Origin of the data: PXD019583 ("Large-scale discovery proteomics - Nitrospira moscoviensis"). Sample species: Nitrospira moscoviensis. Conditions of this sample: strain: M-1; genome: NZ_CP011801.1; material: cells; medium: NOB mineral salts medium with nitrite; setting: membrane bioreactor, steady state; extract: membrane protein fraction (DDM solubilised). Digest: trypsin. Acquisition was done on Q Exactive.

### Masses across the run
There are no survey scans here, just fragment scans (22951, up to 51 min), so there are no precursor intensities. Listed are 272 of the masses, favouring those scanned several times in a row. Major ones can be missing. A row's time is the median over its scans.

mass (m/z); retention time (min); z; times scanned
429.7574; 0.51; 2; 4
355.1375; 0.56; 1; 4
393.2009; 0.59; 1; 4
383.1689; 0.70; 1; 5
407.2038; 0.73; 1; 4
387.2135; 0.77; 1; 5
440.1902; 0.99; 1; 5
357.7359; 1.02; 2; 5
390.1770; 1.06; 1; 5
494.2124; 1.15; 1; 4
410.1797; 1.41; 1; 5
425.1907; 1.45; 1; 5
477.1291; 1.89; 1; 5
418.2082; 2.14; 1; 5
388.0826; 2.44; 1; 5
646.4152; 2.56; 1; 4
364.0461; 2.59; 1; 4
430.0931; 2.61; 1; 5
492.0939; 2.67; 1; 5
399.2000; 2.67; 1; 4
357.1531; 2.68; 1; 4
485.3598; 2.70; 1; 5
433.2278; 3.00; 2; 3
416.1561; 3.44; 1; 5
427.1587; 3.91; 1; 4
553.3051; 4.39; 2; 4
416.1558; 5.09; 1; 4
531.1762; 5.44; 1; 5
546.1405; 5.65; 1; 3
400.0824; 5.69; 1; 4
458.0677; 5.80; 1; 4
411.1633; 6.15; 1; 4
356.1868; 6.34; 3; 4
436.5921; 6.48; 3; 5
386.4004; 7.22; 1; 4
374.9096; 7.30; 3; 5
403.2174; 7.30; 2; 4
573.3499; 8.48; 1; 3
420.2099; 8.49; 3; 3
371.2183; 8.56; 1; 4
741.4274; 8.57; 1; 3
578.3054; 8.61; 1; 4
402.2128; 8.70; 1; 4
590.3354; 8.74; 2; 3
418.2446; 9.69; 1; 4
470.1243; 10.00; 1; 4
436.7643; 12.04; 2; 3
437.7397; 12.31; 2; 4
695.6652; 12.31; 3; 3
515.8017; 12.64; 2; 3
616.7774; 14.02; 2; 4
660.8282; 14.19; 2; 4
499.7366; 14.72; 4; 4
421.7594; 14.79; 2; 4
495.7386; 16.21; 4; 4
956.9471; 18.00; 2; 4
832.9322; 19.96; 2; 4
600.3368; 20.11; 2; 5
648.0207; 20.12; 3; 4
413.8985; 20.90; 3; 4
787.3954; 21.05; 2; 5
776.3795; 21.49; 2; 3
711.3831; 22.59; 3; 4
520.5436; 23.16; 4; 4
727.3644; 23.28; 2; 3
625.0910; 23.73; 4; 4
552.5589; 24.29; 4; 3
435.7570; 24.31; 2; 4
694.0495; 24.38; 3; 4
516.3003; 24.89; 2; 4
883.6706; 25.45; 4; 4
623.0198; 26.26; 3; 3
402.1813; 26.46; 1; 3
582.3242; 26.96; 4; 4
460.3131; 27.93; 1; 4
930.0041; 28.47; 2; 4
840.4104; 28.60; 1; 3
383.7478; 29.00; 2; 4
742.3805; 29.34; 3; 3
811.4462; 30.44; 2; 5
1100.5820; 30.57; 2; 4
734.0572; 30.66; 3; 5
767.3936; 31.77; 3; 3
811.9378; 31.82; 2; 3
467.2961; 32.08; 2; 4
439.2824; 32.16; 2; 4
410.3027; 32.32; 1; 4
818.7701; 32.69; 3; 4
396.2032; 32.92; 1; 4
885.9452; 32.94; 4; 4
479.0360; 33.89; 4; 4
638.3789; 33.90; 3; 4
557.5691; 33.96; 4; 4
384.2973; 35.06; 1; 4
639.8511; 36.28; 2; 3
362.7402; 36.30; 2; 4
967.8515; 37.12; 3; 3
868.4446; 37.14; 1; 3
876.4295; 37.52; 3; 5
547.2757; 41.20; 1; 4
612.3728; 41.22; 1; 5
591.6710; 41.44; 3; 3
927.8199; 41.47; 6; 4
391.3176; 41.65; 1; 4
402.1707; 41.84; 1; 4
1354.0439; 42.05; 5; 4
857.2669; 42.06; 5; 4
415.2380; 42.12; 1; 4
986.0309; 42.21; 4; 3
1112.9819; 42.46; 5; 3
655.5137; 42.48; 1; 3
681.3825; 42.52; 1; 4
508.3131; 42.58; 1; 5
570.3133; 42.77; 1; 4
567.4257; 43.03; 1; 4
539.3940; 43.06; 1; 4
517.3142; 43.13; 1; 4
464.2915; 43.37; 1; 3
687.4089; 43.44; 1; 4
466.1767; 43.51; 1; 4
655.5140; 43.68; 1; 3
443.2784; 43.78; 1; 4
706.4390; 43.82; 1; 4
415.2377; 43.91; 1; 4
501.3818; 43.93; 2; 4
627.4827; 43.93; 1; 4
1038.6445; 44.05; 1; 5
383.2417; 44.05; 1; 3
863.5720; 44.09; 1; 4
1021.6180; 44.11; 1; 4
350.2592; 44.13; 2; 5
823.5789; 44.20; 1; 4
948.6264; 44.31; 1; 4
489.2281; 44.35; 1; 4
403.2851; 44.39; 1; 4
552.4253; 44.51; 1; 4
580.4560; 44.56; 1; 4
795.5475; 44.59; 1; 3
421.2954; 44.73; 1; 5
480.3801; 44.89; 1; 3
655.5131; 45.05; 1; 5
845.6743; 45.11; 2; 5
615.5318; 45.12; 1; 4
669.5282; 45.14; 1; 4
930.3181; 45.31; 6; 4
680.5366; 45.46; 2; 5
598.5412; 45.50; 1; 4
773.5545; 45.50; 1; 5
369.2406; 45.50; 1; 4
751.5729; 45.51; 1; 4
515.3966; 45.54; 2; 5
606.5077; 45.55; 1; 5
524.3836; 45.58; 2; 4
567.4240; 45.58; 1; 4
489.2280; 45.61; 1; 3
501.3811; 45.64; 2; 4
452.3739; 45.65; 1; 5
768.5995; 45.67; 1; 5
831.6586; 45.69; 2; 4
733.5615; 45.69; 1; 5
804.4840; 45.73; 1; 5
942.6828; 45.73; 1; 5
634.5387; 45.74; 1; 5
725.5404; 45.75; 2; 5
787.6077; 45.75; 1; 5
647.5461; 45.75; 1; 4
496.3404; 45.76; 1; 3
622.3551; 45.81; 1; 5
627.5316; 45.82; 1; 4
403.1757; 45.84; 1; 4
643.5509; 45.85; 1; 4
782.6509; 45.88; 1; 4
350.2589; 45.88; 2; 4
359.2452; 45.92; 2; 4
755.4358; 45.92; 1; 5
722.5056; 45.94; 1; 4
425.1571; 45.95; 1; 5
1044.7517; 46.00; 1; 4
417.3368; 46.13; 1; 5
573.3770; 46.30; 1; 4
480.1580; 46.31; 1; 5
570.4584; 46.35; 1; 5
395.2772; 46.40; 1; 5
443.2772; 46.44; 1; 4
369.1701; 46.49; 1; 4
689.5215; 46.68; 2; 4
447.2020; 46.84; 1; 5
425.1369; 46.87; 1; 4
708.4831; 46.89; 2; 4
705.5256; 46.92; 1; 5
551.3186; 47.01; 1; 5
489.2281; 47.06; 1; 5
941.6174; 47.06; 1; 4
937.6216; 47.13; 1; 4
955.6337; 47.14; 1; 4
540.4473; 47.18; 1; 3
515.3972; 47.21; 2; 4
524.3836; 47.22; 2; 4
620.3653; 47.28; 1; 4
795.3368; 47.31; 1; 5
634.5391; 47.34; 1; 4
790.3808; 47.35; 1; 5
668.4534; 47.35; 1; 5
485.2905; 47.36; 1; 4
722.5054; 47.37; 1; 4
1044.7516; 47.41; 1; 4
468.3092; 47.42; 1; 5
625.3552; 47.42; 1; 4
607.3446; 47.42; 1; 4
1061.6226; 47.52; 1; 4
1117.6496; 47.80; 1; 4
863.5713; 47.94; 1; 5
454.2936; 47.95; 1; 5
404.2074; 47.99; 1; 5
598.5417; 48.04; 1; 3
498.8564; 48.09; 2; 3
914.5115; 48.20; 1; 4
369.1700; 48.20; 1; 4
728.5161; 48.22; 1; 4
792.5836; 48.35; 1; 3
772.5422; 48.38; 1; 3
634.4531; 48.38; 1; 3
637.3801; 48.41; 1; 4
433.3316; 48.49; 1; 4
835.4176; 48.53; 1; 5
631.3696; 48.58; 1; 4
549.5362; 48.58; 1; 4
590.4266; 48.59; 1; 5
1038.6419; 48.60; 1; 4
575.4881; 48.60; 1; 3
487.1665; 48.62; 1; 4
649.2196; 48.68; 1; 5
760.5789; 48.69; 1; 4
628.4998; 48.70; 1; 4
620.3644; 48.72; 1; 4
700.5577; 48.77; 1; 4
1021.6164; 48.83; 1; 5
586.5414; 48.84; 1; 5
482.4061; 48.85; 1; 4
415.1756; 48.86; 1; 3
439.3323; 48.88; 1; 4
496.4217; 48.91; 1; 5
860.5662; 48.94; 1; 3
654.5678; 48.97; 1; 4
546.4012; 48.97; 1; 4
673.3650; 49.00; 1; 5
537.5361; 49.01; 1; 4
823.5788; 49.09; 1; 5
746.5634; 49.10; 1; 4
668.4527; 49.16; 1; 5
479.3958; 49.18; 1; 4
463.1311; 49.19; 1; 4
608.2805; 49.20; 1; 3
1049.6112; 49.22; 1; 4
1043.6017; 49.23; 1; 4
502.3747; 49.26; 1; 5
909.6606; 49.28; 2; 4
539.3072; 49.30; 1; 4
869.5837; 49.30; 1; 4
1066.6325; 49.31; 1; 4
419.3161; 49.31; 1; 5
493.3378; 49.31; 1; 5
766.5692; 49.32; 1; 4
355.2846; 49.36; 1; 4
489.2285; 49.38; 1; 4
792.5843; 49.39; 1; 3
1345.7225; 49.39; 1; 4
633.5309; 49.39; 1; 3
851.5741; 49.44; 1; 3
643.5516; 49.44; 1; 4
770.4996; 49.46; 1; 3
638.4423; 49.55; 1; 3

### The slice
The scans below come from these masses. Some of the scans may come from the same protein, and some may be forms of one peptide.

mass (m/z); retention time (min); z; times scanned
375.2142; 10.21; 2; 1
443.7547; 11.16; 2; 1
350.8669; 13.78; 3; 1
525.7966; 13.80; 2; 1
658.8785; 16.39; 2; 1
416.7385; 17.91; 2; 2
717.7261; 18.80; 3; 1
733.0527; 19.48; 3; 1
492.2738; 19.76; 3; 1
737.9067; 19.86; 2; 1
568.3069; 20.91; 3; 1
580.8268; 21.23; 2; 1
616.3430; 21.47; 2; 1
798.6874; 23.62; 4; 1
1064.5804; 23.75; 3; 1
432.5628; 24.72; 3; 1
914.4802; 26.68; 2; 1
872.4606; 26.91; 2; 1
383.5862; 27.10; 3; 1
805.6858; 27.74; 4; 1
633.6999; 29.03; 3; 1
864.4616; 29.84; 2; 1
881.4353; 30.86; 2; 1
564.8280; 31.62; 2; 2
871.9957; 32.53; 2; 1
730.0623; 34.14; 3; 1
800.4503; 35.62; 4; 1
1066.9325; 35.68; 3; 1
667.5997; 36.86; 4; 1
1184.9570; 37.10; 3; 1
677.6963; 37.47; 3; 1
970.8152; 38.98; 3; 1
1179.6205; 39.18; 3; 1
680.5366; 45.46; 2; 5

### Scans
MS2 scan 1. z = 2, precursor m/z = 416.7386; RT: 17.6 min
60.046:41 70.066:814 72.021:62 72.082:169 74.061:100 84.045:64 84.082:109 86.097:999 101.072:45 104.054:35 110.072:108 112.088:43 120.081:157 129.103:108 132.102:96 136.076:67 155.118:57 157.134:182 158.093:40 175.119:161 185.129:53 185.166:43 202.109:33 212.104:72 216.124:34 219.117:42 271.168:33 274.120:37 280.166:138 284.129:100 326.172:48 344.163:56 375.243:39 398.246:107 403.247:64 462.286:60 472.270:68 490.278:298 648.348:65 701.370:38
Fragment annotation: y1 +L = 132.102; b3 +RVF = 403.247; b4 +S = 490.278; b6 +PN = 701.370; y3-NH3 = 326.172; b4-H2O = 472.270; a3 = 375.243; internal PN = 212.104; S immonium = 60.046; P immonium = 70.066; V immonium = 72.082; L/I immonium = 86.097; R-NH3 immonium = 112.088; F immonium = 120.081
Assignment: RVFSPNL
Reliability: medium, 70%
Alternative assignments: n/a

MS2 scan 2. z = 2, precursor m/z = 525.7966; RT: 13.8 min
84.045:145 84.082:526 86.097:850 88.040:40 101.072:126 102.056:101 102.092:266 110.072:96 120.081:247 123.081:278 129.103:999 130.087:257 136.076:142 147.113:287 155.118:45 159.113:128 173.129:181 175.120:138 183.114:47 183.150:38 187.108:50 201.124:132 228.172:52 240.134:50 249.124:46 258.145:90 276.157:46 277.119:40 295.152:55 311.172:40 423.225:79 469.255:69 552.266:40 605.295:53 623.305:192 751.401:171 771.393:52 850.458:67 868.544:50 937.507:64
Fragment annotation: y1 +K = 147.113; y2 +E = 276.157; y3 +F = 423.225; y4 +E = 552.266; y5 +A = 623.305; y6 +K = 751.401; y8 +SV = 937.507; y8(2+) = 469.255; b2 +LS = 201.124; y1-H2O = 129.103; y1-NH3 = 130.087; y2-H2O = 258.145; y5-H2O = 605.295; b2-H2O = 183.114; a2 = 173.129; internal SV-CO = 159.113; internal SV = 187.108; internal VK = 228.172; internal EF-CO = 249.124; internal EF = 277.119; E-H2O immonium = 84.045; K-NH3 immonium = 84.082; L/I immonium = 86.097; E immonium = 102.056; F immonium = 120.081
Assignment: LSVKAEFEK
Reliability: high, 99%
Alternative assignments: n/a

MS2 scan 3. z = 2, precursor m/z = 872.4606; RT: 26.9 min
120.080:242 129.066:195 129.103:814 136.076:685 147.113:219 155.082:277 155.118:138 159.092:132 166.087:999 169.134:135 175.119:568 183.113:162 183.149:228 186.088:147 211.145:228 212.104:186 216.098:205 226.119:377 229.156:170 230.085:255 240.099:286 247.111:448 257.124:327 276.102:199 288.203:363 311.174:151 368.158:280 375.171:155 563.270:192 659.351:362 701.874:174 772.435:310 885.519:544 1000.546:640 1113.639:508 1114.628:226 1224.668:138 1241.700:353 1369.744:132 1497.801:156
Fragment annotation: y1 +R = 175.119; y2 +L = 288.203; y5 +NQE = 659.351; y6 +L = 772.435; y7 +L = 885.519; y8 +D = 1000.546; y9 +I = 1113.639; y10 +Q = 1241.700; y11 +Q = 1369.744; y12 +Q = 1497.801; b2 +VM[Oxidation] = 247.111; b3 +Q = 375.171; y10-NH3 = 1224.668; b2-CH4SO = 183.113; b3-CH4SO = 311.174
Assignment: VM[Oxidation]QQQIDLLNQELR
Reliability: high, 99%
Alternative assignments: n/a

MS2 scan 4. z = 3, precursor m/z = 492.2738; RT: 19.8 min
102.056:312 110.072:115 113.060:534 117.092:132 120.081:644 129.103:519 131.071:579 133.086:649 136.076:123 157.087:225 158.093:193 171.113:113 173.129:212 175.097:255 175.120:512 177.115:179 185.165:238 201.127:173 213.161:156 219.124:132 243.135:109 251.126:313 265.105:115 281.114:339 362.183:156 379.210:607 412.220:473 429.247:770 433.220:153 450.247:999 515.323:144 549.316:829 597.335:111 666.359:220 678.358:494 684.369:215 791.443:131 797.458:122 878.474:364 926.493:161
Fragment annotation: y1 +R = 175.120; y3 +GF = 379.210; y4 +A = 450.247; y5 +V = 549.316; y6 +E = 678.358; y7 +L = 791.443; y8 +S = 878.474; b4 = 429.247; b6 +PA = 597.335; b7 +S = 684.369; b8 +L = 797.458; b9 +E = 926.493; y1-NH3 = 158.093; y3-NH3 = 362.183; y4-NH3 = 433.220; b4-NH3 = 412.220; b7-H2O = 666.359; internal VA = 171.113; internal LE = 243.135; E immonium = 102.056; F immonium = 120.081
Assignment: KVSNPASLEVAGFR
Reliability: high, 99%
Alternative assignments: n/a

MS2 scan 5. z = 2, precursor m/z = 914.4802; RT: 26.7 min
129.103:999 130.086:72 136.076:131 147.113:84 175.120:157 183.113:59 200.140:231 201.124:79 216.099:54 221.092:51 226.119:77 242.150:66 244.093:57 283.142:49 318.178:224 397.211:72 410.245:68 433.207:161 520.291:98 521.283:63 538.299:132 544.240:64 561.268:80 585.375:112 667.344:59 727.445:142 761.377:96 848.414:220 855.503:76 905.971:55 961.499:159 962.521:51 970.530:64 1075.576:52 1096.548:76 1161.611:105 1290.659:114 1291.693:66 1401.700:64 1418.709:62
Fragment annotation: y1 +K = 147.113; y3 +GN = 318.178; y4 +D = 433.207; y5 +Q = 561.268; y7 +SL = 761.377; y8 +S = 848.414; y9 +L = 961.499; y11 +SL = 1161.611; y12 +E = 1290.659; y13 +Q = 1418.709; b4 = 410.245; b5 +Q = 538.299; b6 +E = 667.344; y1-H2O = 129.103; y1-NH3 = 130.086; y5-NH3 = 544.240; y13-NH3 = 1401.700; b5-H2O = 520.291; b9-H2O = 962.521; a2 = 183.113; p-NH3(2+) = 905.971; internal AK = 200.140; internal SL = 201.124; internal QD-CO = 216.099; internal LQ = 242.150; internal QD = 244.093
Assignment: [Gln->pyro-Glu]-QVAKQESLLSSLQDGNK
Reliability: high, 99%
Alternative assignments: n/a

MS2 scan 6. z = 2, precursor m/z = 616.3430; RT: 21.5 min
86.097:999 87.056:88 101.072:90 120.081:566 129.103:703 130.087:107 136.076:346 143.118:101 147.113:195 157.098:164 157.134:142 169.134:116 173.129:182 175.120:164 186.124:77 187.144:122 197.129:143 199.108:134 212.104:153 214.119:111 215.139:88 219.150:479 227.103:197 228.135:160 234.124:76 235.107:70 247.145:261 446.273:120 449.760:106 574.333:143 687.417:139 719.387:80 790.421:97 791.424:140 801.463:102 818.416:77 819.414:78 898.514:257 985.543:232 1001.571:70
Fragment annotation: y4 = 446.273; y5 +Q = 574.333; y6 +L = 687.417; y7 +N = 801.463; y8 +P = 898.514; y8(2+) = 449.760; y9 +S = 985.543; b2 +VF = 247.145; a2 = 219.150; internal PN = 212.104; internal NL = 228.135; internal FS = 235.107; L/I immonium = 86.097; N immonium = 87.056; Q immonium = 101.072; F immonium = 120.081
Assignment: VFSPNLQTVRA
Reliability: high, 99%
Alternative assignments: n/a

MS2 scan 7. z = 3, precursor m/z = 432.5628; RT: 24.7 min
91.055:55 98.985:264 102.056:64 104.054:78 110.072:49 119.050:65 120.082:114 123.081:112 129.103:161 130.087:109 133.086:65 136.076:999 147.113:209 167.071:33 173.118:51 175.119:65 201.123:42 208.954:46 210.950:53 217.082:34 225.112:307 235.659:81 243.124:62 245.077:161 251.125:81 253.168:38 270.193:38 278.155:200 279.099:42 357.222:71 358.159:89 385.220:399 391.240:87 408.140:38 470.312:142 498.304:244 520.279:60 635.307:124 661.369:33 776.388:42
Fragment annotation: y1 +K = 147.113; y2 +M = 278.155; y3 +L = 391.240; y4 +E = 520.279; y5 +D = 635.307; b2 +IR = 270.193; b3 +D = 385.220; b4 +I = 498.304; b5 +Y = 661.369; b6 +D = 776.388; y1-H2O = 129.103; y1-NH3 = 130.087; b2-NH3 = 253.168; a3 = 357.222; a4 = 470.312; internal DE-CO = 217.082; internal DE = 245.077; internal YD = 279.099; internal DEL = 358.159; internal YDE = 408.140; E immonium = 102.056; M immonium = 104.054; Y immonium = 136.076
Assignment: IRDIYDELMK
Reliability: high, 99%
Alternative assignments: n/a

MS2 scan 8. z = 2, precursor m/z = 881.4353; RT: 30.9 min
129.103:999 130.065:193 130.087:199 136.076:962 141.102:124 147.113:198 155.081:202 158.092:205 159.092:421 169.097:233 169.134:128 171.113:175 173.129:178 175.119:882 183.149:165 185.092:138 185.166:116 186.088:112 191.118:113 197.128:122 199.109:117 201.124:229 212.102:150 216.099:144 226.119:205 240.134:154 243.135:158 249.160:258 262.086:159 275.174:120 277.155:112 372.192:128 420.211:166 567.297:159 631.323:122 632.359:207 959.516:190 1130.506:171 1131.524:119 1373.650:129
Fragment annotation: y1 +R = 175.119; y5 = 632.359; y11(2+) = 631.323; b3 +[Gln->pyro-Glu]-QFI = 372.192; b10 = 1130.506; y1-NH3 = 158.092; y12-NH3 = 1373.650; W immonium = 159.092
Assignment: [Gln->pyro-Glu]-QFIEEAGTRDVTAWR
Reliability: medium, 65%
Alternative assignments: n/a

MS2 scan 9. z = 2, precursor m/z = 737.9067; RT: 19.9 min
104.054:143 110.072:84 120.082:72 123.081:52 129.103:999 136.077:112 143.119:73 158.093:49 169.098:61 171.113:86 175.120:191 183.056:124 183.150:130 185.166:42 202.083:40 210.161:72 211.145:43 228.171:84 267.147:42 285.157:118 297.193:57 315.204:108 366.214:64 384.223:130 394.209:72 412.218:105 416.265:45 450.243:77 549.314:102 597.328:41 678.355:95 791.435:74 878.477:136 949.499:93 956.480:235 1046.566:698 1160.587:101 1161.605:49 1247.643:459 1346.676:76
The same neutral mass as scan 4, in a different charge state and at about the same time. Shared peaks include scan 4's b6, y1, y4, y5, y6, y7 and y8.
Fragment annotation: y1 +R = 175.120; y4 +AGF = 450.243; y5 +V = 549.314; y6 +E = 678.355; y7 +L = 791.435; y8 +S = 878.477; y9 +A = 949.499; y10 +P = 1046.566; y11 +N = 1160.587; y12 +S = 1247.643; b2 +KV = 228.171; b3 +S = 315.204; b6 +NPA = 597.328; y1-NH3 = 158.093; b2-H2O = 210.161; b2-NH3 = 211.145; b3-H2O = 297.193; b4-NH3 = 412.218; internal VA-CO = 143.119; internal PA = 169.098; internal VA = 171.113; internal SN = 202.083; F immonium = 120.082
Assignment: KVSNPASLEVAGFR
Reliability: high, 99%
Alternative assignments: n/a

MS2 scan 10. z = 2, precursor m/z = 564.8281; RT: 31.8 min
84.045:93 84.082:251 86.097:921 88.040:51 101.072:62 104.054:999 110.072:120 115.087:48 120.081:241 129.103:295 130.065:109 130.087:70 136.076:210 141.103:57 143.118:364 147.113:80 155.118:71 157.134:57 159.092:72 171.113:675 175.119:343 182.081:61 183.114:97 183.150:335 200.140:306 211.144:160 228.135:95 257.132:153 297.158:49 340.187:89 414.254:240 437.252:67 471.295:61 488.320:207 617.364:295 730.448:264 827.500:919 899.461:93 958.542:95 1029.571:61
Fragment annotation: y1 +R = 175.119; y4 +SLL = 488.320; y5 +E = 617.364; y6 +L = 730.448; y7 +P = 827.500; y7(2+) = 414.254; y8 +M = 958.542; y9 +A = 1029.571; b2 +VA = 171.113; y4-NH3 = 471.295; a2 = 143.118; internal PL-CO = 183.150; internal PL = 211.144; internal PLE = 340.187; E-H2O immonium = 84.045; L/I immonium = 86.097; M immonium = 104.054
Assignment: VAMPLESLLR
Reliability: high, 99%
Alternative assignments: n/a

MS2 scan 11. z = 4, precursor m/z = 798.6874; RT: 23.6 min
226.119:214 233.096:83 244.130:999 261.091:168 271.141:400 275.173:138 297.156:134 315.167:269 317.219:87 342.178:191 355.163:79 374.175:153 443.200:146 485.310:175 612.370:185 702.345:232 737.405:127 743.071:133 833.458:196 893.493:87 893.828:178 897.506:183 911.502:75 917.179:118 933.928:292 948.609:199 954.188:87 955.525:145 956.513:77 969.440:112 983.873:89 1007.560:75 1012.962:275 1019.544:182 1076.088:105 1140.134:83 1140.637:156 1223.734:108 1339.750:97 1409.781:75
Fragment annotation: y3 +VAK = 317.219; y5 +PA = 485.310; y9 = 948.609; y11 +QF = 1223.734; y11(2+) = 612.370; y13 +AD = 1409.781; y16(2+) +GAQ = 833.458; y17(2+) +K = 897.506; y19(2+) +ED = 1019.544; y20(2+) +I = 1076.088; y21(2+) +K = 1140.134; y25(2+) = 1339.750; y25(3+) = 893.493; y26(3+) +A = 917.179; b3 +TAA = 244.130; b4 +A = 315.167; b3-H2O = 226.119; b4-H2O = 297.156; internal AAQ = 271.141; internal AAAQ = 342.178; y25(3+) iso1 = 893.828; y21(2+) iso1 = 1140.637
Assignment: TAAAQAAQSLKIEDKGAQADQFPRPLPAVAK
Reliability: fairly high, 90%
Alternative assignments: n/a

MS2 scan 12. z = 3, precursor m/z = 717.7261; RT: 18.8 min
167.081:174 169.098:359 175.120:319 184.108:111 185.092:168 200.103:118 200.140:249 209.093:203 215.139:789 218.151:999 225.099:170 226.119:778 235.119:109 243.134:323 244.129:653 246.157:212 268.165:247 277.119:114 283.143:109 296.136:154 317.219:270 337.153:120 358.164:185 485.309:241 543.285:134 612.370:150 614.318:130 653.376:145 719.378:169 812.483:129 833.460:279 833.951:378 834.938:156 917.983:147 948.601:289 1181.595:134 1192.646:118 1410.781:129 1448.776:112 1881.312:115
Against scan 11, this peptide measures about 1040.56 Da lighter. The peaks in common include scan 11's y3, y5, y9, y11(2+) and y16(2+).
Fragment annotation: y2 +AK = 218.151; y3 +V = 317.219; y5 +PA = 485.309; y9 = 948.601; y11(2+) +QF = 612.370; y16(2+) = 833.460; b2 +IE = 243.134; b3 +D = 358.164; b5 +KG = 543.285; b6 +A = 614.318; b17(2+) = 917.983; y2-H2O = 200.140; b4-NH3(2+) = 235.119; a2 = 215.139; internal PA = 169.098; internal AQ = 200.103; internal DK = 244.129; internal PAV = 268.165
Assignment: IEDKGAQADQFPRPLPAVAK
Reliability: high, 99%
Alternative assignments: n/a

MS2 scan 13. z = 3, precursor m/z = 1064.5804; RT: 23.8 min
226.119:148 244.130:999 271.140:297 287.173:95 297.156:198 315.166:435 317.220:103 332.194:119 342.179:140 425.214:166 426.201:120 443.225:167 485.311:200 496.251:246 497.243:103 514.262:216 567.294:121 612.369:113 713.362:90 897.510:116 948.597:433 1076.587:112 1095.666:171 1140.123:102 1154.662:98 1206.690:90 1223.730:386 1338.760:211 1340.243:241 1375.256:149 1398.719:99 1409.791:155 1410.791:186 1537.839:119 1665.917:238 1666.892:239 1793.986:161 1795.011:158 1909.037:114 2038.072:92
The same neutral mass as scan 11, in a different charge state and at about the same time. Recurring here: that scan's y3, y5, y9, y11, y11(2+), y13, y17(2+) and y21(2+).
Fragment annotation: y3 +VAK = 317.220; y5 +PA = 485.311; y9 = 948.597; y10 +F = 1095.666; y11 +Q = 1223.730; y11(2+) = 612.369; y12 +D = 1338.760; y13 +A = 1409.791; y14 +Q = 1537.839; y16 +GA = 1665.917; y17 +K = 1793.986; y17(2+) = 897.510; y18 +D = 1909.037; y19 +E = 2038.072; y21(2+) +KI = 1140.123; y26(2+) = 1375.256; b3 +TAA = 244.130; b4 +A = 315.166; b5 +Q = 443.225; b6 +A = 514.262; b8 +AQ = 713.362; b12 = 1154.662; b14 +ED = 1398.719; y11-NH3 = 1206.690; b3-H2O = 226.119; b4-H2O = 297.156; b5-H2O = 425.214; b5-NH3 = 426.201; b6-H2O = 496.251; b6-NH3 = 497.243; b7-H2O = 567.294; a4 = 287.173; internal AAQ = 271.140; internal AAAQ = 342.179; y13 iso1 = 1410.791
Assignment: TAAAQAAQSLKIEDKGAQADQFPRPLPAVAK
Reliability: high, 99%
Alternative assignments: n/a

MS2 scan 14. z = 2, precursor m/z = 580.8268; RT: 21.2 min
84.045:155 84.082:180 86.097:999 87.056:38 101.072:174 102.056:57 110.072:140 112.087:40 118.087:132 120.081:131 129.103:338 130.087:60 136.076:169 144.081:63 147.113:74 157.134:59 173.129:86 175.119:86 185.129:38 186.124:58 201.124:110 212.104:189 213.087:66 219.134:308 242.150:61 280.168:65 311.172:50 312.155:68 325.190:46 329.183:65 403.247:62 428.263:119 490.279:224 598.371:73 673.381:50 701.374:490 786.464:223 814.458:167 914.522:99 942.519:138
Fragment annotation: y1 +V = 118.087; y2 +T = 219.134; b3 +RVF = 403.247; b4 +S = 490.279; b6 +PN = 701.374; b7 +L = 814.458; b8 +Q = 942.519; y2-H2O = 201.124; y3-H2O = 329.183; a6 = 673.381; a7 = 786.464; a8 = 914.522; internal PN = 212.104; internal LQ = 242.150; internal PNL = 325.190; Q-NH3 immonium = 84.045; L/I immonium = 86.097; N immonium = 87.056; Q immonium = 101.072; R-NH3 immonium = 112.087; F immonium = 120.081
Assignment: RVFSPNLQTV
Reliability: high, 99%
Alternative assignments: n/a

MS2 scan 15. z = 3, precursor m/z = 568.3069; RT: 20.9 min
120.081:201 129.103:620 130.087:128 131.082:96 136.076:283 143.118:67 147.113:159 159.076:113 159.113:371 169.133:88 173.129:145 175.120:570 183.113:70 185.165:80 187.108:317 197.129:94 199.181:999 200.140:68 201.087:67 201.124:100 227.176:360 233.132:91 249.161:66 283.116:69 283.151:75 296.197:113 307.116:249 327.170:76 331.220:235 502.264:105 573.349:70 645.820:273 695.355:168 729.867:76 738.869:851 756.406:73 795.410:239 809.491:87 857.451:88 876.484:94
Fragment annotation: y1 +R = 175.120; y2 +R = 331.220; y4 +IE = 573.349; y8(2+) = 502.264; y11(2+) +SAE = 645.820; y12(2+) +V = 695.355; y13(2+) +S = 738.869; y14(2+) +L = 795.410; b2 +IL = 227.176; y6-NH3 = 756.406; y7-NH3 = 857.451; y13-H2O(2+) = 729.867; b3-H2O = 296.197; a2 = 199.181; internal SA-CO = 131.082; internal SA = 159.076; internal SV-CO = 159.113; internal LS-CO = 173.129; internal LS-H2O = 183.113; internal SV = 187.108; internal AE = 201.087; internal LS = 201.124
Assignment: ILSVSAEETAEIERR
Reliability: high, 99%
Alternative assignments: n/a

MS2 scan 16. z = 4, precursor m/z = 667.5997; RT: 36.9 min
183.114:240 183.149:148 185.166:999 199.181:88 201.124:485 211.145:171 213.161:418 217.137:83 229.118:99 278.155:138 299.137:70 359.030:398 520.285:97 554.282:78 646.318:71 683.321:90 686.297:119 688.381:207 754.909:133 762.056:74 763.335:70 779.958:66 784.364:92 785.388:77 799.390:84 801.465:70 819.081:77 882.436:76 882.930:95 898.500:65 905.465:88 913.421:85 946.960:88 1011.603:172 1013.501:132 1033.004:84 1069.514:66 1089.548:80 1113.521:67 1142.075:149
Fragment annotation: y2 +MK = 278.155; y4 +EL = 520.285; y12(2+) = 754.909; y15(2+) +VSD = 905.465; y17(2+) +TD = 1013.501; y20(2+) +SGI = 1142.075; y22(3+) +TA = 819.081; b2 +LV = 213.161; y19-H2O(2+) = 1089.548; a2 = 185.166
Assignment: LVTASGITDVSDGRIRDIYDELMK
Reliability: fairly high, 90%
Alternative assignments: n/a

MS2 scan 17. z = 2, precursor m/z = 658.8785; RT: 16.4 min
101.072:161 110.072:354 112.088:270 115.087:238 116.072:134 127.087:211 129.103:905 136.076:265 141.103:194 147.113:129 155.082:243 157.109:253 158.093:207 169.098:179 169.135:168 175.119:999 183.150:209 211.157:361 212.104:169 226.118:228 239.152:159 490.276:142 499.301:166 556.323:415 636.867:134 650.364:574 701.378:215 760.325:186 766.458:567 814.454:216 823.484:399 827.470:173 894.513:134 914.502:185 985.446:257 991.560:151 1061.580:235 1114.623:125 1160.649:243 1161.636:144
Relative to scan 14, this peptide measures about 156.10 Da heavier. Shared peaks include that scan's b4, b6 and b7.
Fragment annotation: y1 +R = 175.119; y7 = 827.470; y8 +S = 914.502; y9 +F = 1061.580; y10 +V = 1160.649; b4 = 490.276; b6 +PN = 701.378; b7 +L = 814.454; y1-H2O = 157.109; y1-NH3 = 158.093; b2-NH3 = 239.152; p-NH3(2+) = 650.364; Q immonium = 101.072; R-NH3 immonium = 112.088
Assignment: RVFSPNLQTVR
Reliability: high, 99%
Alternative assignments: n/a

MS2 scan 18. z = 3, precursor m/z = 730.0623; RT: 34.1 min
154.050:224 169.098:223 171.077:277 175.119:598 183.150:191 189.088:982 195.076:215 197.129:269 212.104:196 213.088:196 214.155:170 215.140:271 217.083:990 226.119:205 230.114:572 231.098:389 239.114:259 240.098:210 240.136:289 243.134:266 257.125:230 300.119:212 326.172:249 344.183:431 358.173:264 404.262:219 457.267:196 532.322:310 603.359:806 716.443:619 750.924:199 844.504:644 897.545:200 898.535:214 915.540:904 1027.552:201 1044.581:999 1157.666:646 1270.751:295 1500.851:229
Fragment annotation: y1 +R = 175.119; y3 +TK = 404.262; y4 +Q = 532.322; y5 +A = 603.359; y6 +L = 716.443; y7 +Q = 844.504; y8 +A = 915.540; y9 +E = 1044.581; y10 +L = 1157.666; y11 +L = 1270.751; y13 +TE = 1500.851; y13(2+) = 750.924; b2 +SE = 217.083; y9-NH3 = 1027.552; b3-H2O = 300.119; a2 = 189.088; internal LT-H2O = 197.129; internal TQ-H2O = 212.104; internal ET-H2O = 213.088; internal LT = 215.140; internal TQ = 230.114; internal ET = 231.098; internal EL = 243.134; internal QQ = 257.125; internal LTE-H2O = 326.172; internal LTE = 344.183; internal TQQ = 358.173; internal LTEL = 457.267
Assignment: SETQQLTELLEAQLAQTKR with an M+1 precursor
Reliability: high, 99%
Alternative assignments: n/a

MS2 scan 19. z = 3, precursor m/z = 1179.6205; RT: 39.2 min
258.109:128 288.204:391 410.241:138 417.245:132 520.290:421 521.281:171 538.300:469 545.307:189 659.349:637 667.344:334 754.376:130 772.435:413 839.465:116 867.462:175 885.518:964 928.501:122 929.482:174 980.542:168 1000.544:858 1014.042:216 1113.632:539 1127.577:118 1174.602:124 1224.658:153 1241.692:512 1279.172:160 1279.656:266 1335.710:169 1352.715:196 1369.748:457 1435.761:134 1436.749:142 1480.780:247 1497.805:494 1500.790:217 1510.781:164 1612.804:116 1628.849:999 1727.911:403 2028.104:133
Compared with scan 5, the neutral mass is about 1708.89 Da heavier. The peaks in common include scan 5's b4, b5 and b6.
Fragment annotation: y2 +LR = 288.204; y3 +E = 417.245; y4 +Q = 545.307; y5 +N = 659.349; y6 +L = 772.435; y7 +L = 885.518; y8 +D = 1000.544; y9 +I = 1113.632; y10 +Q = 1241.692; y11 +Q = 1369.748; y12 +Q = 1497.805; y13 +M = 1628.849; y14 +V = 1727.911; y15(2+) +K = 928.501; y17(2+) +GN = 1014.042; y23(2+) = 1335.710; y25(2+) +SL = 1435.761; b4 = 410.241; b5 +Q = 538.300; b6 +E = 667.344; b7 +S = 754.376; b8 +L = 867.462; b9 +L = 980.542; b14 = 1510.781; y10-NH3 = 1224.658; y11-NH3 = 1352.715; y12-NH3 = 1480.780; b5-H2O = 520.290; a8 = 839.465; internal QE = 258.109
Assignment: [Gln->pyro-Glu]-QVAKQESLLSSLQDGNKVMQQQIDLLNQELR
Reliability: high, 99%
Alternative assignments: n/a

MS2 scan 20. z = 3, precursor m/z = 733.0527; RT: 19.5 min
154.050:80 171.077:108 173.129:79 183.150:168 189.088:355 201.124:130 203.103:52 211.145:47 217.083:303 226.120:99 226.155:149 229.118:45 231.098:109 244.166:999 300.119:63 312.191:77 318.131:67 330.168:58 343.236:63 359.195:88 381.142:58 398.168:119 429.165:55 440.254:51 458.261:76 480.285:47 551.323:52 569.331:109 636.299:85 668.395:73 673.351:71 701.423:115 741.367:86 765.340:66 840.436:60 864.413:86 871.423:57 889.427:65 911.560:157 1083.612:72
Fragment annotation: y2 +PK = 244.166; y3 +V = 343.236; y7 = 701.423; y9 +PI = 911.560; y11 +GD = 1083.612; b2 +SE = 217.083; b3 +T = 318.131; b8 = 889.427; y2-H2O = 226.155; b3-H2O = 300.119; b4-H2O = 429.165; b8-H2O = 871.423; a2 = 189.088; internal PI-CO = 183.150; internal EV-CO = 201.124; internal ET-CO = 203.103; internal PI = 211.145; internal PQ = 226.120; internal EV = 229.118; internal ET = 231.098; internal PIT = 312.191; internal TEV = 330.168; internal TSVA = 359.195; internal PQGD = 398.168; internal TEVK = 458.261; internal PITSVA = 569.331
Assignment: SETEVKTNPQGDPITSVAVPK
Reliability: fairly high, 90%
Alternative assignments: n/a

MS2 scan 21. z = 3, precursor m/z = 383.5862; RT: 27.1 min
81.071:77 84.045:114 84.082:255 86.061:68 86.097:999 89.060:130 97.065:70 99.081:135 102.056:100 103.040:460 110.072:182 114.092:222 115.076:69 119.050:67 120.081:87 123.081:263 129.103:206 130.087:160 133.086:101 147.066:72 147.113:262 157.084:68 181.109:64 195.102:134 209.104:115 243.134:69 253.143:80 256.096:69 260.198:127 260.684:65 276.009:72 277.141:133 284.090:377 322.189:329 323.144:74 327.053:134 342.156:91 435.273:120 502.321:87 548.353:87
Fragment annotation: y1 +K = 147.113; y2 +I = 260.198; y4 +EL = 502.321; b3 +LAH = 322.189; b4 +L = 435.273; b5 +L = 548.353; y1-H2O = 129.103; y1-NH3 = 130.087; E-H2O immonium = 84.045; K-NH3 immonium = 84.082; L/I immonium = 86.097; E immonium = 102.056; H immonium = 110.072
Assignment: LAHLLVELIK
Reliability: high, 99%
Alternative assignments: n/a

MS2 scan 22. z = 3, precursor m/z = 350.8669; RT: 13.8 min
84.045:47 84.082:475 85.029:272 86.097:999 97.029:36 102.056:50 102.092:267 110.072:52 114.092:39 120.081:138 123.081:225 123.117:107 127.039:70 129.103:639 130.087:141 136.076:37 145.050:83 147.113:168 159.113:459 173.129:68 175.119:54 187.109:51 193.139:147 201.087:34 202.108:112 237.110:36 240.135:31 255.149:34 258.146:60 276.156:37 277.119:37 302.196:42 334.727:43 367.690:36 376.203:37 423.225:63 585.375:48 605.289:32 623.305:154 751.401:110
Same neutral mass as scan 2, in a different charge state and at about the same time. Shared peaks include scan 2's y1, y2, y3, y5 and y6.
Fragment annotation: y1 +K = 147.113; y2 +E = 276.156; y3 +F = 423.225; y5 +AE = 623.305; y6 +K = 751.401; y6(2+) = 376.203; y1-H2O = 129.103; y1-NH3 = 130.087; y2-H2O = 258.146; y5-H2O = 605.289; y6-NH3(2+) = 367.690; a2 = 173.129; E-H2O immonium = 84.045; K-NH3 immonium = 84.082; L/I immonium = 86.097; E immonium = 102.056; F immonium = 120.081
Assignment: LSVKAEFEK
Reliability: high, 99%
Alternative assignments: n/a

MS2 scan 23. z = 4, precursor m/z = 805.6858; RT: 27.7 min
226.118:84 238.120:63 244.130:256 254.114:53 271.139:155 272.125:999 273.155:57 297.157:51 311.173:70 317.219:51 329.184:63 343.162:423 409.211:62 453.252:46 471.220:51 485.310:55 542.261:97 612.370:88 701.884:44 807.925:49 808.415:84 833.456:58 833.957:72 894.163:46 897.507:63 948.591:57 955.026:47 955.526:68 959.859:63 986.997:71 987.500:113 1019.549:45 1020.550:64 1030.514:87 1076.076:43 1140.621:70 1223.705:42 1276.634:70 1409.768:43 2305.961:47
Fragment annotation: y3 +VAK = 317.219; y5 +PA = 485.310; y9 = 948.591; y11 +QF = 1223.705; y11(2+) = 612.370; y13 +AD = 1409.768; y16(2+) +GAQ = 833.456; y17(2+) +K = 897.507; y18(2+) +D = 955.026; y19(2+) +E = 1019.549; y20(2+) +I = 1076.076; y27(3+) = 959.859; b3 +[Formyl]-TAA = 272.125; b4 +A = 343.162; b5 +Q = 471.220; b6 +A = 542.261; b3-H2O = 254.114; a3 = 244.130; internal AAQ = 271.139; internal QSL-H2O = 311.173; internal QSL = 329.184; y16(2+) iso1 = 833.957; y18(2+) iso1 = 955.526
Assignment: [Formyl]-TAAAQAAQSLKIEDKGAQADQFPRPLPAVAK
Reliability: low, 40%
Alternative assignments: n/a

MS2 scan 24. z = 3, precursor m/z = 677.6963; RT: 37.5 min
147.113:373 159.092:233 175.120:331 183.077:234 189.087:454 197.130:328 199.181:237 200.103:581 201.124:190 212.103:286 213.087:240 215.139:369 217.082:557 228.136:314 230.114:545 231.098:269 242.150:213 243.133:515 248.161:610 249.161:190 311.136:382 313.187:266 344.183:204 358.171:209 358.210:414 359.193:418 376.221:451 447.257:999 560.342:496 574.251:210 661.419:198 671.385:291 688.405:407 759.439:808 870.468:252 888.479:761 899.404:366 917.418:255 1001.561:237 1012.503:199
Fragment annotation: y1 +K = 147.113; y2 +T = 248.161; y3 +Q = 376.221; y4 +A = 447.257; y5 +L = 560.342; y6 +Q = 688.405; y7 +A = 759.439; y8 +E = 888.479; y9 +L = 1001.561; b2 +SE = 217.082; b5 +TQQ = 574.251; b8 +LTE = 917.418; y3-H2O = 358.210; y3-NH3 = 359.193; y8-H2O = 870.468; b8-H2O = 899.404; b9-H2O = 1012.503; a2 = 189.087; internal LT-H2O = 197.130; internal AQ = 200.103; internal TQ-H2O = 212.103; internal ET-H2O = 213.087; internal LT = 215.139; internal TQ = 230.114; internal ET = 231.098; internal QL = 242.150; internal EL = 243.133; internal AQL = 313.187; internal LTE = 344.183; internal TQQ = 358.171
Assignment: SETQQLTELLEAQLAQTK
Reliability: high, 99%
Alternative assignments: n/a

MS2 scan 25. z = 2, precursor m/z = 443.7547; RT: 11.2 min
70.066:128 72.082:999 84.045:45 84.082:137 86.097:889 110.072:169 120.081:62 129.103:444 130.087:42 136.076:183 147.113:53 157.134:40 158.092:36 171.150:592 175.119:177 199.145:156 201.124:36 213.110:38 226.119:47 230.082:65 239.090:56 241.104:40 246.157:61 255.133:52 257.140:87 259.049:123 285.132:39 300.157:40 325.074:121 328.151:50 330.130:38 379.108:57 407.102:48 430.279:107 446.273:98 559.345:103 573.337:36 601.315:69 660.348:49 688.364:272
Fragment annotation: y1 +R = 175.119; y2 +A = 246.157; y4 +AL = 430.279; y6 +EE = 688.364; b2 +VV = 199.145; y1-NH3 = 158.092; a2 = 171.150; internal EEA = 330.130; V immonium = 72.082; E-H2O immonium = 84.045; L/I immonium = 86.097
Assignment: VVEEALAR
Reliability: fairly high, 95%
Alternative assignments: n/a

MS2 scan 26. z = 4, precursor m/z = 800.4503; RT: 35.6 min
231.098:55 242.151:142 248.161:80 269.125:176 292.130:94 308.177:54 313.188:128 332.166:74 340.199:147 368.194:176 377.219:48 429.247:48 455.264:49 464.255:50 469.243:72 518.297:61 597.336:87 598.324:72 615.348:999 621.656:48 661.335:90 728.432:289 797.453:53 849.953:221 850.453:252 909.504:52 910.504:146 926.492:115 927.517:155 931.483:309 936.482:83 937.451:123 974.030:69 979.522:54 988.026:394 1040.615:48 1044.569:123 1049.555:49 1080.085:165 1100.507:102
Against scan 4, the neutral mass is about 1723.97 Da heavier. The peaks in common include that scan's b4, b6, b8 and b9.
Fragment annotation: y2 +TK = 248.161; y5 +GNV = 518.297; y6 +P = 615.348; y6(2+) = 308.177; y7 +L = 728.432; y10 +LQA = 1040.615; b4 = 429.247; b6 +PA = 597.336; b8 +SL = 797.453; b9 +E = 926.492; b16(2+) = 849.953; b17(2+) +Y = 931.483; b18(2+) +L = 988.026; b19(2+) +I = 1044.569; b20(2+) +A = 1080.085; y6-NH3 = 598.324; y9-NH3 = 910.504; y9-H2O(2+) = 455.264; internal LQ = 242.151; internal PGN = 269.125; internal QY = 292.130; internal ALQ = 313.188; internal PGNV = 368.194; internal PGNVT = 469.243; b16(2+) iso1 = 850.453
Assignment: KVSNPASLEVAGFRNQYLIALQALPGNVTK
Reliability: fairly high, 90%
Alternative assignments: n/a

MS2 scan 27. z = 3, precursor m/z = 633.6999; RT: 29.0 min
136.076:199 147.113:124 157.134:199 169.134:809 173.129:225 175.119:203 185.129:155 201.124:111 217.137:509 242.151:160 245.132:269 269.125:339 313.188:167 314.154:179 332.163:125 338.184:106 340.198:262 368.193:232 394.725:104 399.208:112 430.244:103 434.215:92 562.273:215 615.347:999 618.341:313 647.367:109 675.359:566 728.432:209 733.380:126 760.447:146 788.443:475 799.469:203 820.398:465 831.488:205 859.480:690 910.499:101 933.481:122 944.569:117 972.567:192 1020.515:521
Relative to scan 26, the neutral mass is about 1299.69 Da lighter. Recurring here: scan 26's y6 and y7. Moved by the same mass, divided by the ion's charge: scan 26's b18(2+) to 338.184 (b5(2+) here), b19(2+) to 394.725 (b6(2+) here), b20(2+) to 430.244 (b7(2+) here).
Fragment annotation: y1 +K = 147.113; y6 = 615.347; y7 +L = 728.432; y8 +A = 799.469; b3 +RNQ = 399.208; b4 +Y = 562.273; b5 +L = 675.359; b5(2+) = 338.184; b6 +I = 788.443; b6(2+) = 394.725; b7 +A = 859.480; b7(2+) = 430.244; b8 +L = 972.567; y9-NH3 = 910.499; a5 = 647.367; a6 = 760.447; a7 = 831.488; a8 = 944.569; internal IA-CO = 157.134; internal VT-CO = 173.129; internal IA = 185.129; internal VT = 201.124; internal LQ = 242.151; internal PGN = 269.125; internal ALQ = 313.188; internal PGNV = 368.193; Y immonium = 136.076
Assignment: RNQYLIALQALPGNVTK
Reliability: high, 99%
Alternative assignments: n/a

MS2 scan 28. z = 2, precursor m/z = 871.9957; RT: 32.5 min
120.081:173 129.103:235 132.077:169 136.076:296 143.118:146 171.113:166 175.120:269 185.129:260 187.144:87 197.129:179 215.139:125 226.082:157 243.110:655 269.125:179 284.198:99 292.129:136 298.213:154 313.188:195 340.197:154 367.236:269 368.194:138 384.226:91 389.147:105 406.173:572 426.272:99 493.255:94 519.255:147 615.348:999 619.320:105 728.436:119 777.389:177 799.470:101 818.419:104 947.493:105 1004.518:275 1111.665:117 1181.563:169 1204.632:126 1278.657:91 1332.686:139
Against scan 27, the neutral mass is about 156.10 Da lighter. The peaks in common include scan 27's y6, y7 and y8. Moved by the same mass: that scan's b3 to 243.110 (b2 here), b4 to 406.173 (b3 here), b5 to 519.255 (b4 here).
Fragment annotation: y6 = 615.348; y7 +L = 728.436; y8 +A = 799.470; b2 +NQ = 243.110; b3 +Y = 406.173; b4 +L = 519.255; y1-H2O = 129.103; b2-NH3 = 226.082; b3-NH3 = 389.147; internal IA = 185.129; internal PGN = 269.125; internal QY = 292.129; internal LIA = 298.213; internal ALQ = 313.188; internal PGNV = 368.194; internal ALQA = 384.226; internal IALQ = 426.272; Y immonium = 136.076
Assignment: NQYLIALQALPGNVTK
Reliability: fairly high, 90%
Alternative assignments: n/a

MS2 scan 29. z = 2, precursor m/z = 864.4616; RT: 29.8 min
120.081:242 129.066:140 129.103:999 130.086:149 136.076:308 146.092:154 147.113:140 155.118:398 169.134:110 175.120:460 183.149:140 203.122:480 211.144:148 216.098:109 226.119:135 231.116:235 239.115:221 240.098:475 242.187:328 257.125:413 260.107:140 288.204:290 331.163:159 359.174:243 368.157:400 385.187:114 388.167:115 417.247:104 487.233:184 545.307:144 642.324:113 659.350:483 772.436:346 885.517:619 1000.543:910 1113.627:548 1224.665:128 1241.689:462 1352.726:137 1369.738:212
Against scan 3, this peptide measures about 16.00 Da lighter. The peaks in common include that scan's y2, y5, y6, y7, y8, y9, y10 and y11. Shifted by that mass: that scan's b2 to 231.116, b3 to 359.174.
Fragment annotation: y1 +R = 175.120; y2 +L = 288.204; y3 +E = 417.247; y4 +Q = 545.307; y5 +N = 659.350; y6 +L = 772.436; y7 +L = 885.517; y8 +D = 1000.543; y9 +I = 1113.627; y10 +Q = 1241.689; y11 +Q = 1369.738; b2 +VM = 231.116; b3 +Q = 359.174; b4 +Q = 487.233; y5-NH3 = 642.324; y10-NH3 = 1224.665; y11-NH3 = 1352.726; a2 = 203.122; internal QQ = 257.125; internal MQ = 260.107; internal QQQ = 385.187; internal MQQ = 388.167
Assignment: VMQQQIDLLNQELR
Reliability: high, 99%
Alternative assignments: n/a

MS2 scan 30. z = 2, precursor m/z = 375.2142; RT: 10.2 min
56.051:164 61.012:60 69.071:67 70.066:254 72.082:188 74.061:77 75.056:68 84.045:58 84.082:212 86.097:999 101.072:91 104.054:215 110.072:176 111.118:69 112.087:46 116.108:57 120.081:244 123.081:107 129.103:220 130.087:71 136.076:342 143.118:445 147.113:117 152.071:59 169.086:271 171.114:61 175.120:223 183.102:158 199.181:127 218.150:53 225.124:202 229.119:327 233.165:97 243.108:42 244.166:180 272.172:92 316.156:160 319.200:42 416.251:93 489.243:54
Fragment annotation: y1 +K = 147.113; y2 +A = 218.150; y3 +T = 319.200; y4 +P = 416.251; b2 +GI = 171.114; y1-H2O = 129.103; y1-NH3 = 130.087; a2 = 143.118; P immonium = 70.066; T immonium = 74.061; K-NH3 immonium = 84.082; L/I immonium = 86.097; Y immonium = 136.076
Assignment: GIYPTAK
Reliability: high, 99%
Alternative assignments: n/a

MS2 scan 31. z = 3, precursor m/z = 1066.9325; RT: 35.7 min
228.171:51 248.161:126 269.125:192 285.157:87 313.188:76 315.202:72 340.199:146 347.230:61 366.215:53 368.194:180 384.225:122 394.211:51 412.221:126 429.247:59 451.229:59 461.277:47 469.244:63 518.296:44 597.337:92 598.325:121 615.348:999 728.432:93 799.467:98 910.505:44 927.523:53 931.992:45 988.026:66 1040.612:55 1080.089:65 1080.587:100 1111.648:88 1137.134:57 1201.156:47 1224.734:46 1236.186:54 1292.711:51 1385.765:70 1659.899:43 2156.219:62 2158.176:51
The same neutral mass as scan 26, at another charge and at about the same time. Shared peaks include scan 26's b6, b18(2+), b20(2+), y2, y5, y6, y7 and y10.
Fragment annotation: y2 +TK = 248.161; y3 +V = 347.230; y4 +N = 461.277; y5 +G = 518.296; y6 +P = 615.348; y7 +L = 728.432; y8 +A = 799.467; y9 +Q = 927.523; y10 +L = 1040.612; y11 +A = 1111.648; y12 +I = 1224.734; y21(2+) = 1137.134; y26(2+) = 1385.765; b2 +KV = 228.171; b3 +S = 315.202; b4 +N = 429.247; b6 +PA = 597.337; b18(2+) = 988.026; b20(2+) +IA = 1080.089; b23(2+) +LQA = 1236.186; b24(2+) +L = 1292.711; y6-NH3 = 598.325; y9-NH3 = 910.505; y20-H2O = 2156.219; b4-NH3 = 412.221; internal PGN = 269.125; internal ALQ = 313.188; internal PGNV = 368.194; internal ALQA = 384.225; internal PGNVT = 469.244; b20(2+) iso1 = 1080.587
Assignment: KVSNPASLEVAGFRNQYLIALQALPGNVTK
Reliability: high, 99%
Alternative assignments: n/a

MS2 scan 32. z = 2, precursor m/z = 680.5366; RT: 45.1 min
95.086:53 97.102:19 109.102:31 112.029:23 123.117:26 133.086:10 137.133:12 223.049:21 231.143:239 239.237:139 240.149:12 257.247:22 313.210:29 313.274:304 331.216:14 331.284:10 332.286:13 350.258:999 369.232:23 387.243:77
Fragment annotation: none made
Assignment: no confident match

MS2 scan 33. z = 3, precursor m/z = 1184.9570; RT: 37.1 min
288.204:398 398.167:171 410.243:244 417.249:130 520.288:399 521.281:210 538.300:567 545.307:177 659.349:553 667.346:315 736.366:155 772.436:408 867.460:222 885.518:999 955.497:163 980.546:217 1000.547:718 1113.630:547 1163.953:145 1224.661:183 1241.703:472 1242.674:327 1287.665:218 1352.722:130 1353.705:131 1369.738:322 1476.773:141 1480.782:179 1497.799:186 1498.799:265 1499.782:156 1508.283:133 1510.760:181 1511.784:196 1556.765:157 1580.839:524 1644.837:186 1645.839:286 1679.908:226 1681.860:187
Relative to scan 19, the neutral mass is about 16.01 Da heavier. The peaks in common include that scan's y5, y6, y7, y8, y9, y10, y11 and y12. Moved by the same mass: that scan's y13 to 1644.837.
Fragment annotation: y2 +LR = 288.204; y3 +E = 417.249; y4 +Q = 545.307; y5 +N = 659.349; y6 +L = 772.436; y7 +L = 885.518; y8 +D = 1000.547; y9 +I = 1113.630; y10 +Q = 1241.703; y11 +Q = 1369.738; y12 +Q = 1497.799; y13 +M[Oxidation] = 1644.837; y26(2+) = 1508.283; b4 = 410.243; b5 +Q = 538.300; b6 +E = 667.346; b8 +SL = 867.460; b9 +L = 980.546; b16 = 1681.860; y10-NH3 = 1224.661; y11-NH3 = 1352.722; y12-NH3 = 1480.782; y13-CH4SO = 1580.839; y14-CH4SO = 1679.908; y26-NH3(2+) = 1499.782; b5-H2O = 520.288; b7-H2O = 736.366; y12 iso1 = 1498.799; y13 iso1 = 1645.839
Assignment: [Gln->pyro-Glu]-QVAKQESLLSSLQDGNKVM[Oxidation]QQQIDLLNQELR
Reliability: high, 99%
Alternative assignments: n/a

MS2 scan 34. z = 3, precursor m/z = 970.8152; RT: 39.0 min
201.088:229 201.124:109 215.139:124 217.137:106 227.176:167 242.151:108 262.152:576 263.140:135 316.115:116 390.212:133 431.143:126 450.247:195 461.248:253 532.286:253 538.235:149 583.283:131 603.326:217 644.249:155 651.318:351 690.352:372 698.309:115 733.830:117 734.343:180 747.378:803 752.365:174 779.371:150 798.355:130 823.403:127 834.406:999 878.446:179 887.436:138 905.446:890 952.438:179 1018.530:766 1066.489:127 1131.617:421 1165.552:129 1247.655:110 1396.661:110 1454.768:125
Fragment annotation: y2 +SR = 262.152; y3 +Q = 390.212; y4 +A = 461.248; y5 +A = 532.286; y6 +A = 603.326; y7 +S = 690.352; y8 +G = 747.378; y9 +S = 834.406; y10 +A = 905.446; y11 +I = 1018.530; y12 +I = 1131.617; b5 = 538.235; b6 +L = 651.318; b7 +T = 752.365; b8 +A = 823.403; b9 +E = 952.438; b10 +N = 1066.489; b11 +V = 1165.552; y10-H2O = 887.436; internal AE = 201.088; internal LT = 215.139; internal LL = 227.176; internal DAE = 316.115; internal DDAE = 431.143
Assignment: YM[Oxidation]GGLLTAENVDDAEAIIIASGSAAAQSR
Reliability: high, 99%
Alternative assignments: n/a

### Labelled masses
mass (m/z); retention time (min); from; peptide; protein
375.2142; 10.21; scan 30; GIYPTAK; prcB
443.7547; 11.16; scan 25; VVEEALAR; Lipoprotein (A0A0K2GGL1)
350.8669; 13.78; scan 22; LSVKAEFEK; Lipoprotein (A0A0K2GGL1)
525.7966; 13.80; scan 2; LSVKAEFEK; Lipoprotein (A0A0K2GGL1)
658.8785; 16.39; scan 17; RVFSPNLQTVR; rpmB
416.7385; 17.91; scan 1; RVFSPNL (uncertain); rpmB, if the peptide is right
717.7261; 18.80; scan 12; IEDKGAQADQFPRPLPAVAK; Lipoprotein (A0A0K2GGL1)
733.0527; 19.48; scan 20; SETEVKTNPQGDPITSVAVPK; forA
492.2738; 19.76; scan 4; KVSNPASLEVAGFR; Lipoprotein (A0A0K2GGL1)
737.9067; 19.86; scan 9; KVSNPASLEVAGFR; Lipoprotein (A0A0K2GGL1)
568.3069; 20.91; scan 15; ILSVSAEETAEIERR; Lipoprotein (A0A0K2GGL1)
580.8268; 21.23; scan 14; RVFSPNLQTV; rpmB
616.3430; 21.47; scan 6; VFSPNLQTVRA; rpmB
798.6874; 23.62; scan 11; TAAAQAAQSLKIEDKGAQADQFPRPLPAVAK; Lipoprotein (A0A0K2GGL1)
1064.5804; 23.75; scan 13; TAAAQAAQSLKIEDKGAQADQFPRPLPAVAK; Lipoprotein (A0A0K2GGL1)
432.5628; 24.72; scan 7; IRDIYDELMK; prcB
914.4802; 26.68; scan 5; [Gln->pyro-Glu]-QVAKQESLLSSLQDGNK; Lipoprotein (A0A0K2GGL1)
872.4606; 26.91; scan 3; VM[Oxidation]QQQIDLLNQELR; Lipoprotein (A0A0K2GGL1)
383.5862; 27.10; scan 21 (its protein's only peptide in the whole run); LAHLLVELIK; Transcriptional regulator (A0A0K2GHS5) (rests on one peptide)
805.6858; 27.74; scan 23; [Formyl]-TAAAQAAQSLKIEDKGAQADQFPRPLPAVAK (only a guess); Lipoprotein (A0A0K2GGL1), if the peptide is right
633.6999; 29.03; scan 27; RNQYLIALQALPGNVTK; Lipoprotein (A0A0K2GGL1)
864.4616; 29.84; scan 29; VMQQQIDLLNQELR; Lipoprotein (A0A0K2GGL1)
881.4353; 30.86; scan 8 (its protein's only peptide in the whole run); [Gln->pyro-Glu]-QFIEEAGTRDVTAWR (uncertain); PIN domain-containing protein (A0A0K2GFE7), if the peptide is right (rests on one peptide)
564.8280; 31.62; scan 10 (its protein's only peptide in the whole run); VAMPLESLLR; Uncharacterized protein (A0A0K2G9G4) (rests on one peptide)
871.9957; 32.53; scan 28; NQYLIALQALPGNVTK; Lipoprotein (A0A0K2GGL1)
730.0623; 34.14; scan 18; SETQQLTELLEAQLAQTKR with an M+1 precursor; Lipoprotein (A0A0K2GGL1)
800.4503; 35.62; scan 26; KVSNPASLEVAGFRNQYLIALQALPGNVTK; Lipoprotein (A0A0K2GGL1)
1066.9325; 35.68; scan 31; KVSNPASLEVAGFRNQYLIALQALPGNVTK; Lipoprotein (A0A0K2GGL1)
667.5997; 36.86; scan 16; LVTASGITDVSDGRIRDIYDELMK; prcB
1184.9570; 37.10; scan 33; [Gln->pyro-Glu]-QVAKQESLLSSLQDGNKVM[Oxidation]QQQIDLLNQELR; Lipoprotein (A0A0K2GGL1)
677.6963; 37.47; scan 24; SETQQLTELLEAQLAQTK; Lipoprotein (A0A0K2GGL1)
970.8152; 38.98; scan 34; YM[Oxidation]GGLLTAENVDDAEAIIIASGSAAAQSR; forA
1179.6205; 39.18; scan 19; [Gln->pyro-Glu]-QVAKQESLLSSLQDGNKVMQQQIDLLNQELR; Lipoprotein (A0A0K2GGL1)
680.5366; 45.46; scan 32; unassigned; -

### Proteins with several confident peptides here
- Scans 2, 3, 4, 5, 9, 11, 12, 13, 15, 18, 19, 22, 24, 25, 26, 27, 28, 29, 31 and 33: 14 peptides of Lipoprotein (NITMOv2_3711, A0A0K2GGL1). These scans cover residues 51-81, 92-110, 118-156, 178-216 and 223-237 of its 252 residues. Scan 23 may belong here too.
- Scans 6, 14 and 17: 3 peptides of Large ribosomal subunit protein bL28 (rpmB, A0A0K2GBJ7). These scans cover residues 27-38 of its 63 residues. Scan 1 may belong here too.
- Scans 7, 16 and 30: 3 peptides of Proteasome subunit beta (prcB, A0A0K2GG69). These scans cover residues 238-268 of its 275 residues.
- Scans 20 and 34: 2 peptides of Pyruvate:ferredoxin oxidoreductase alpha subunit (forA, A0A0K2G835). These scans cover residues 2-22 and 295-323 of its 444 residues.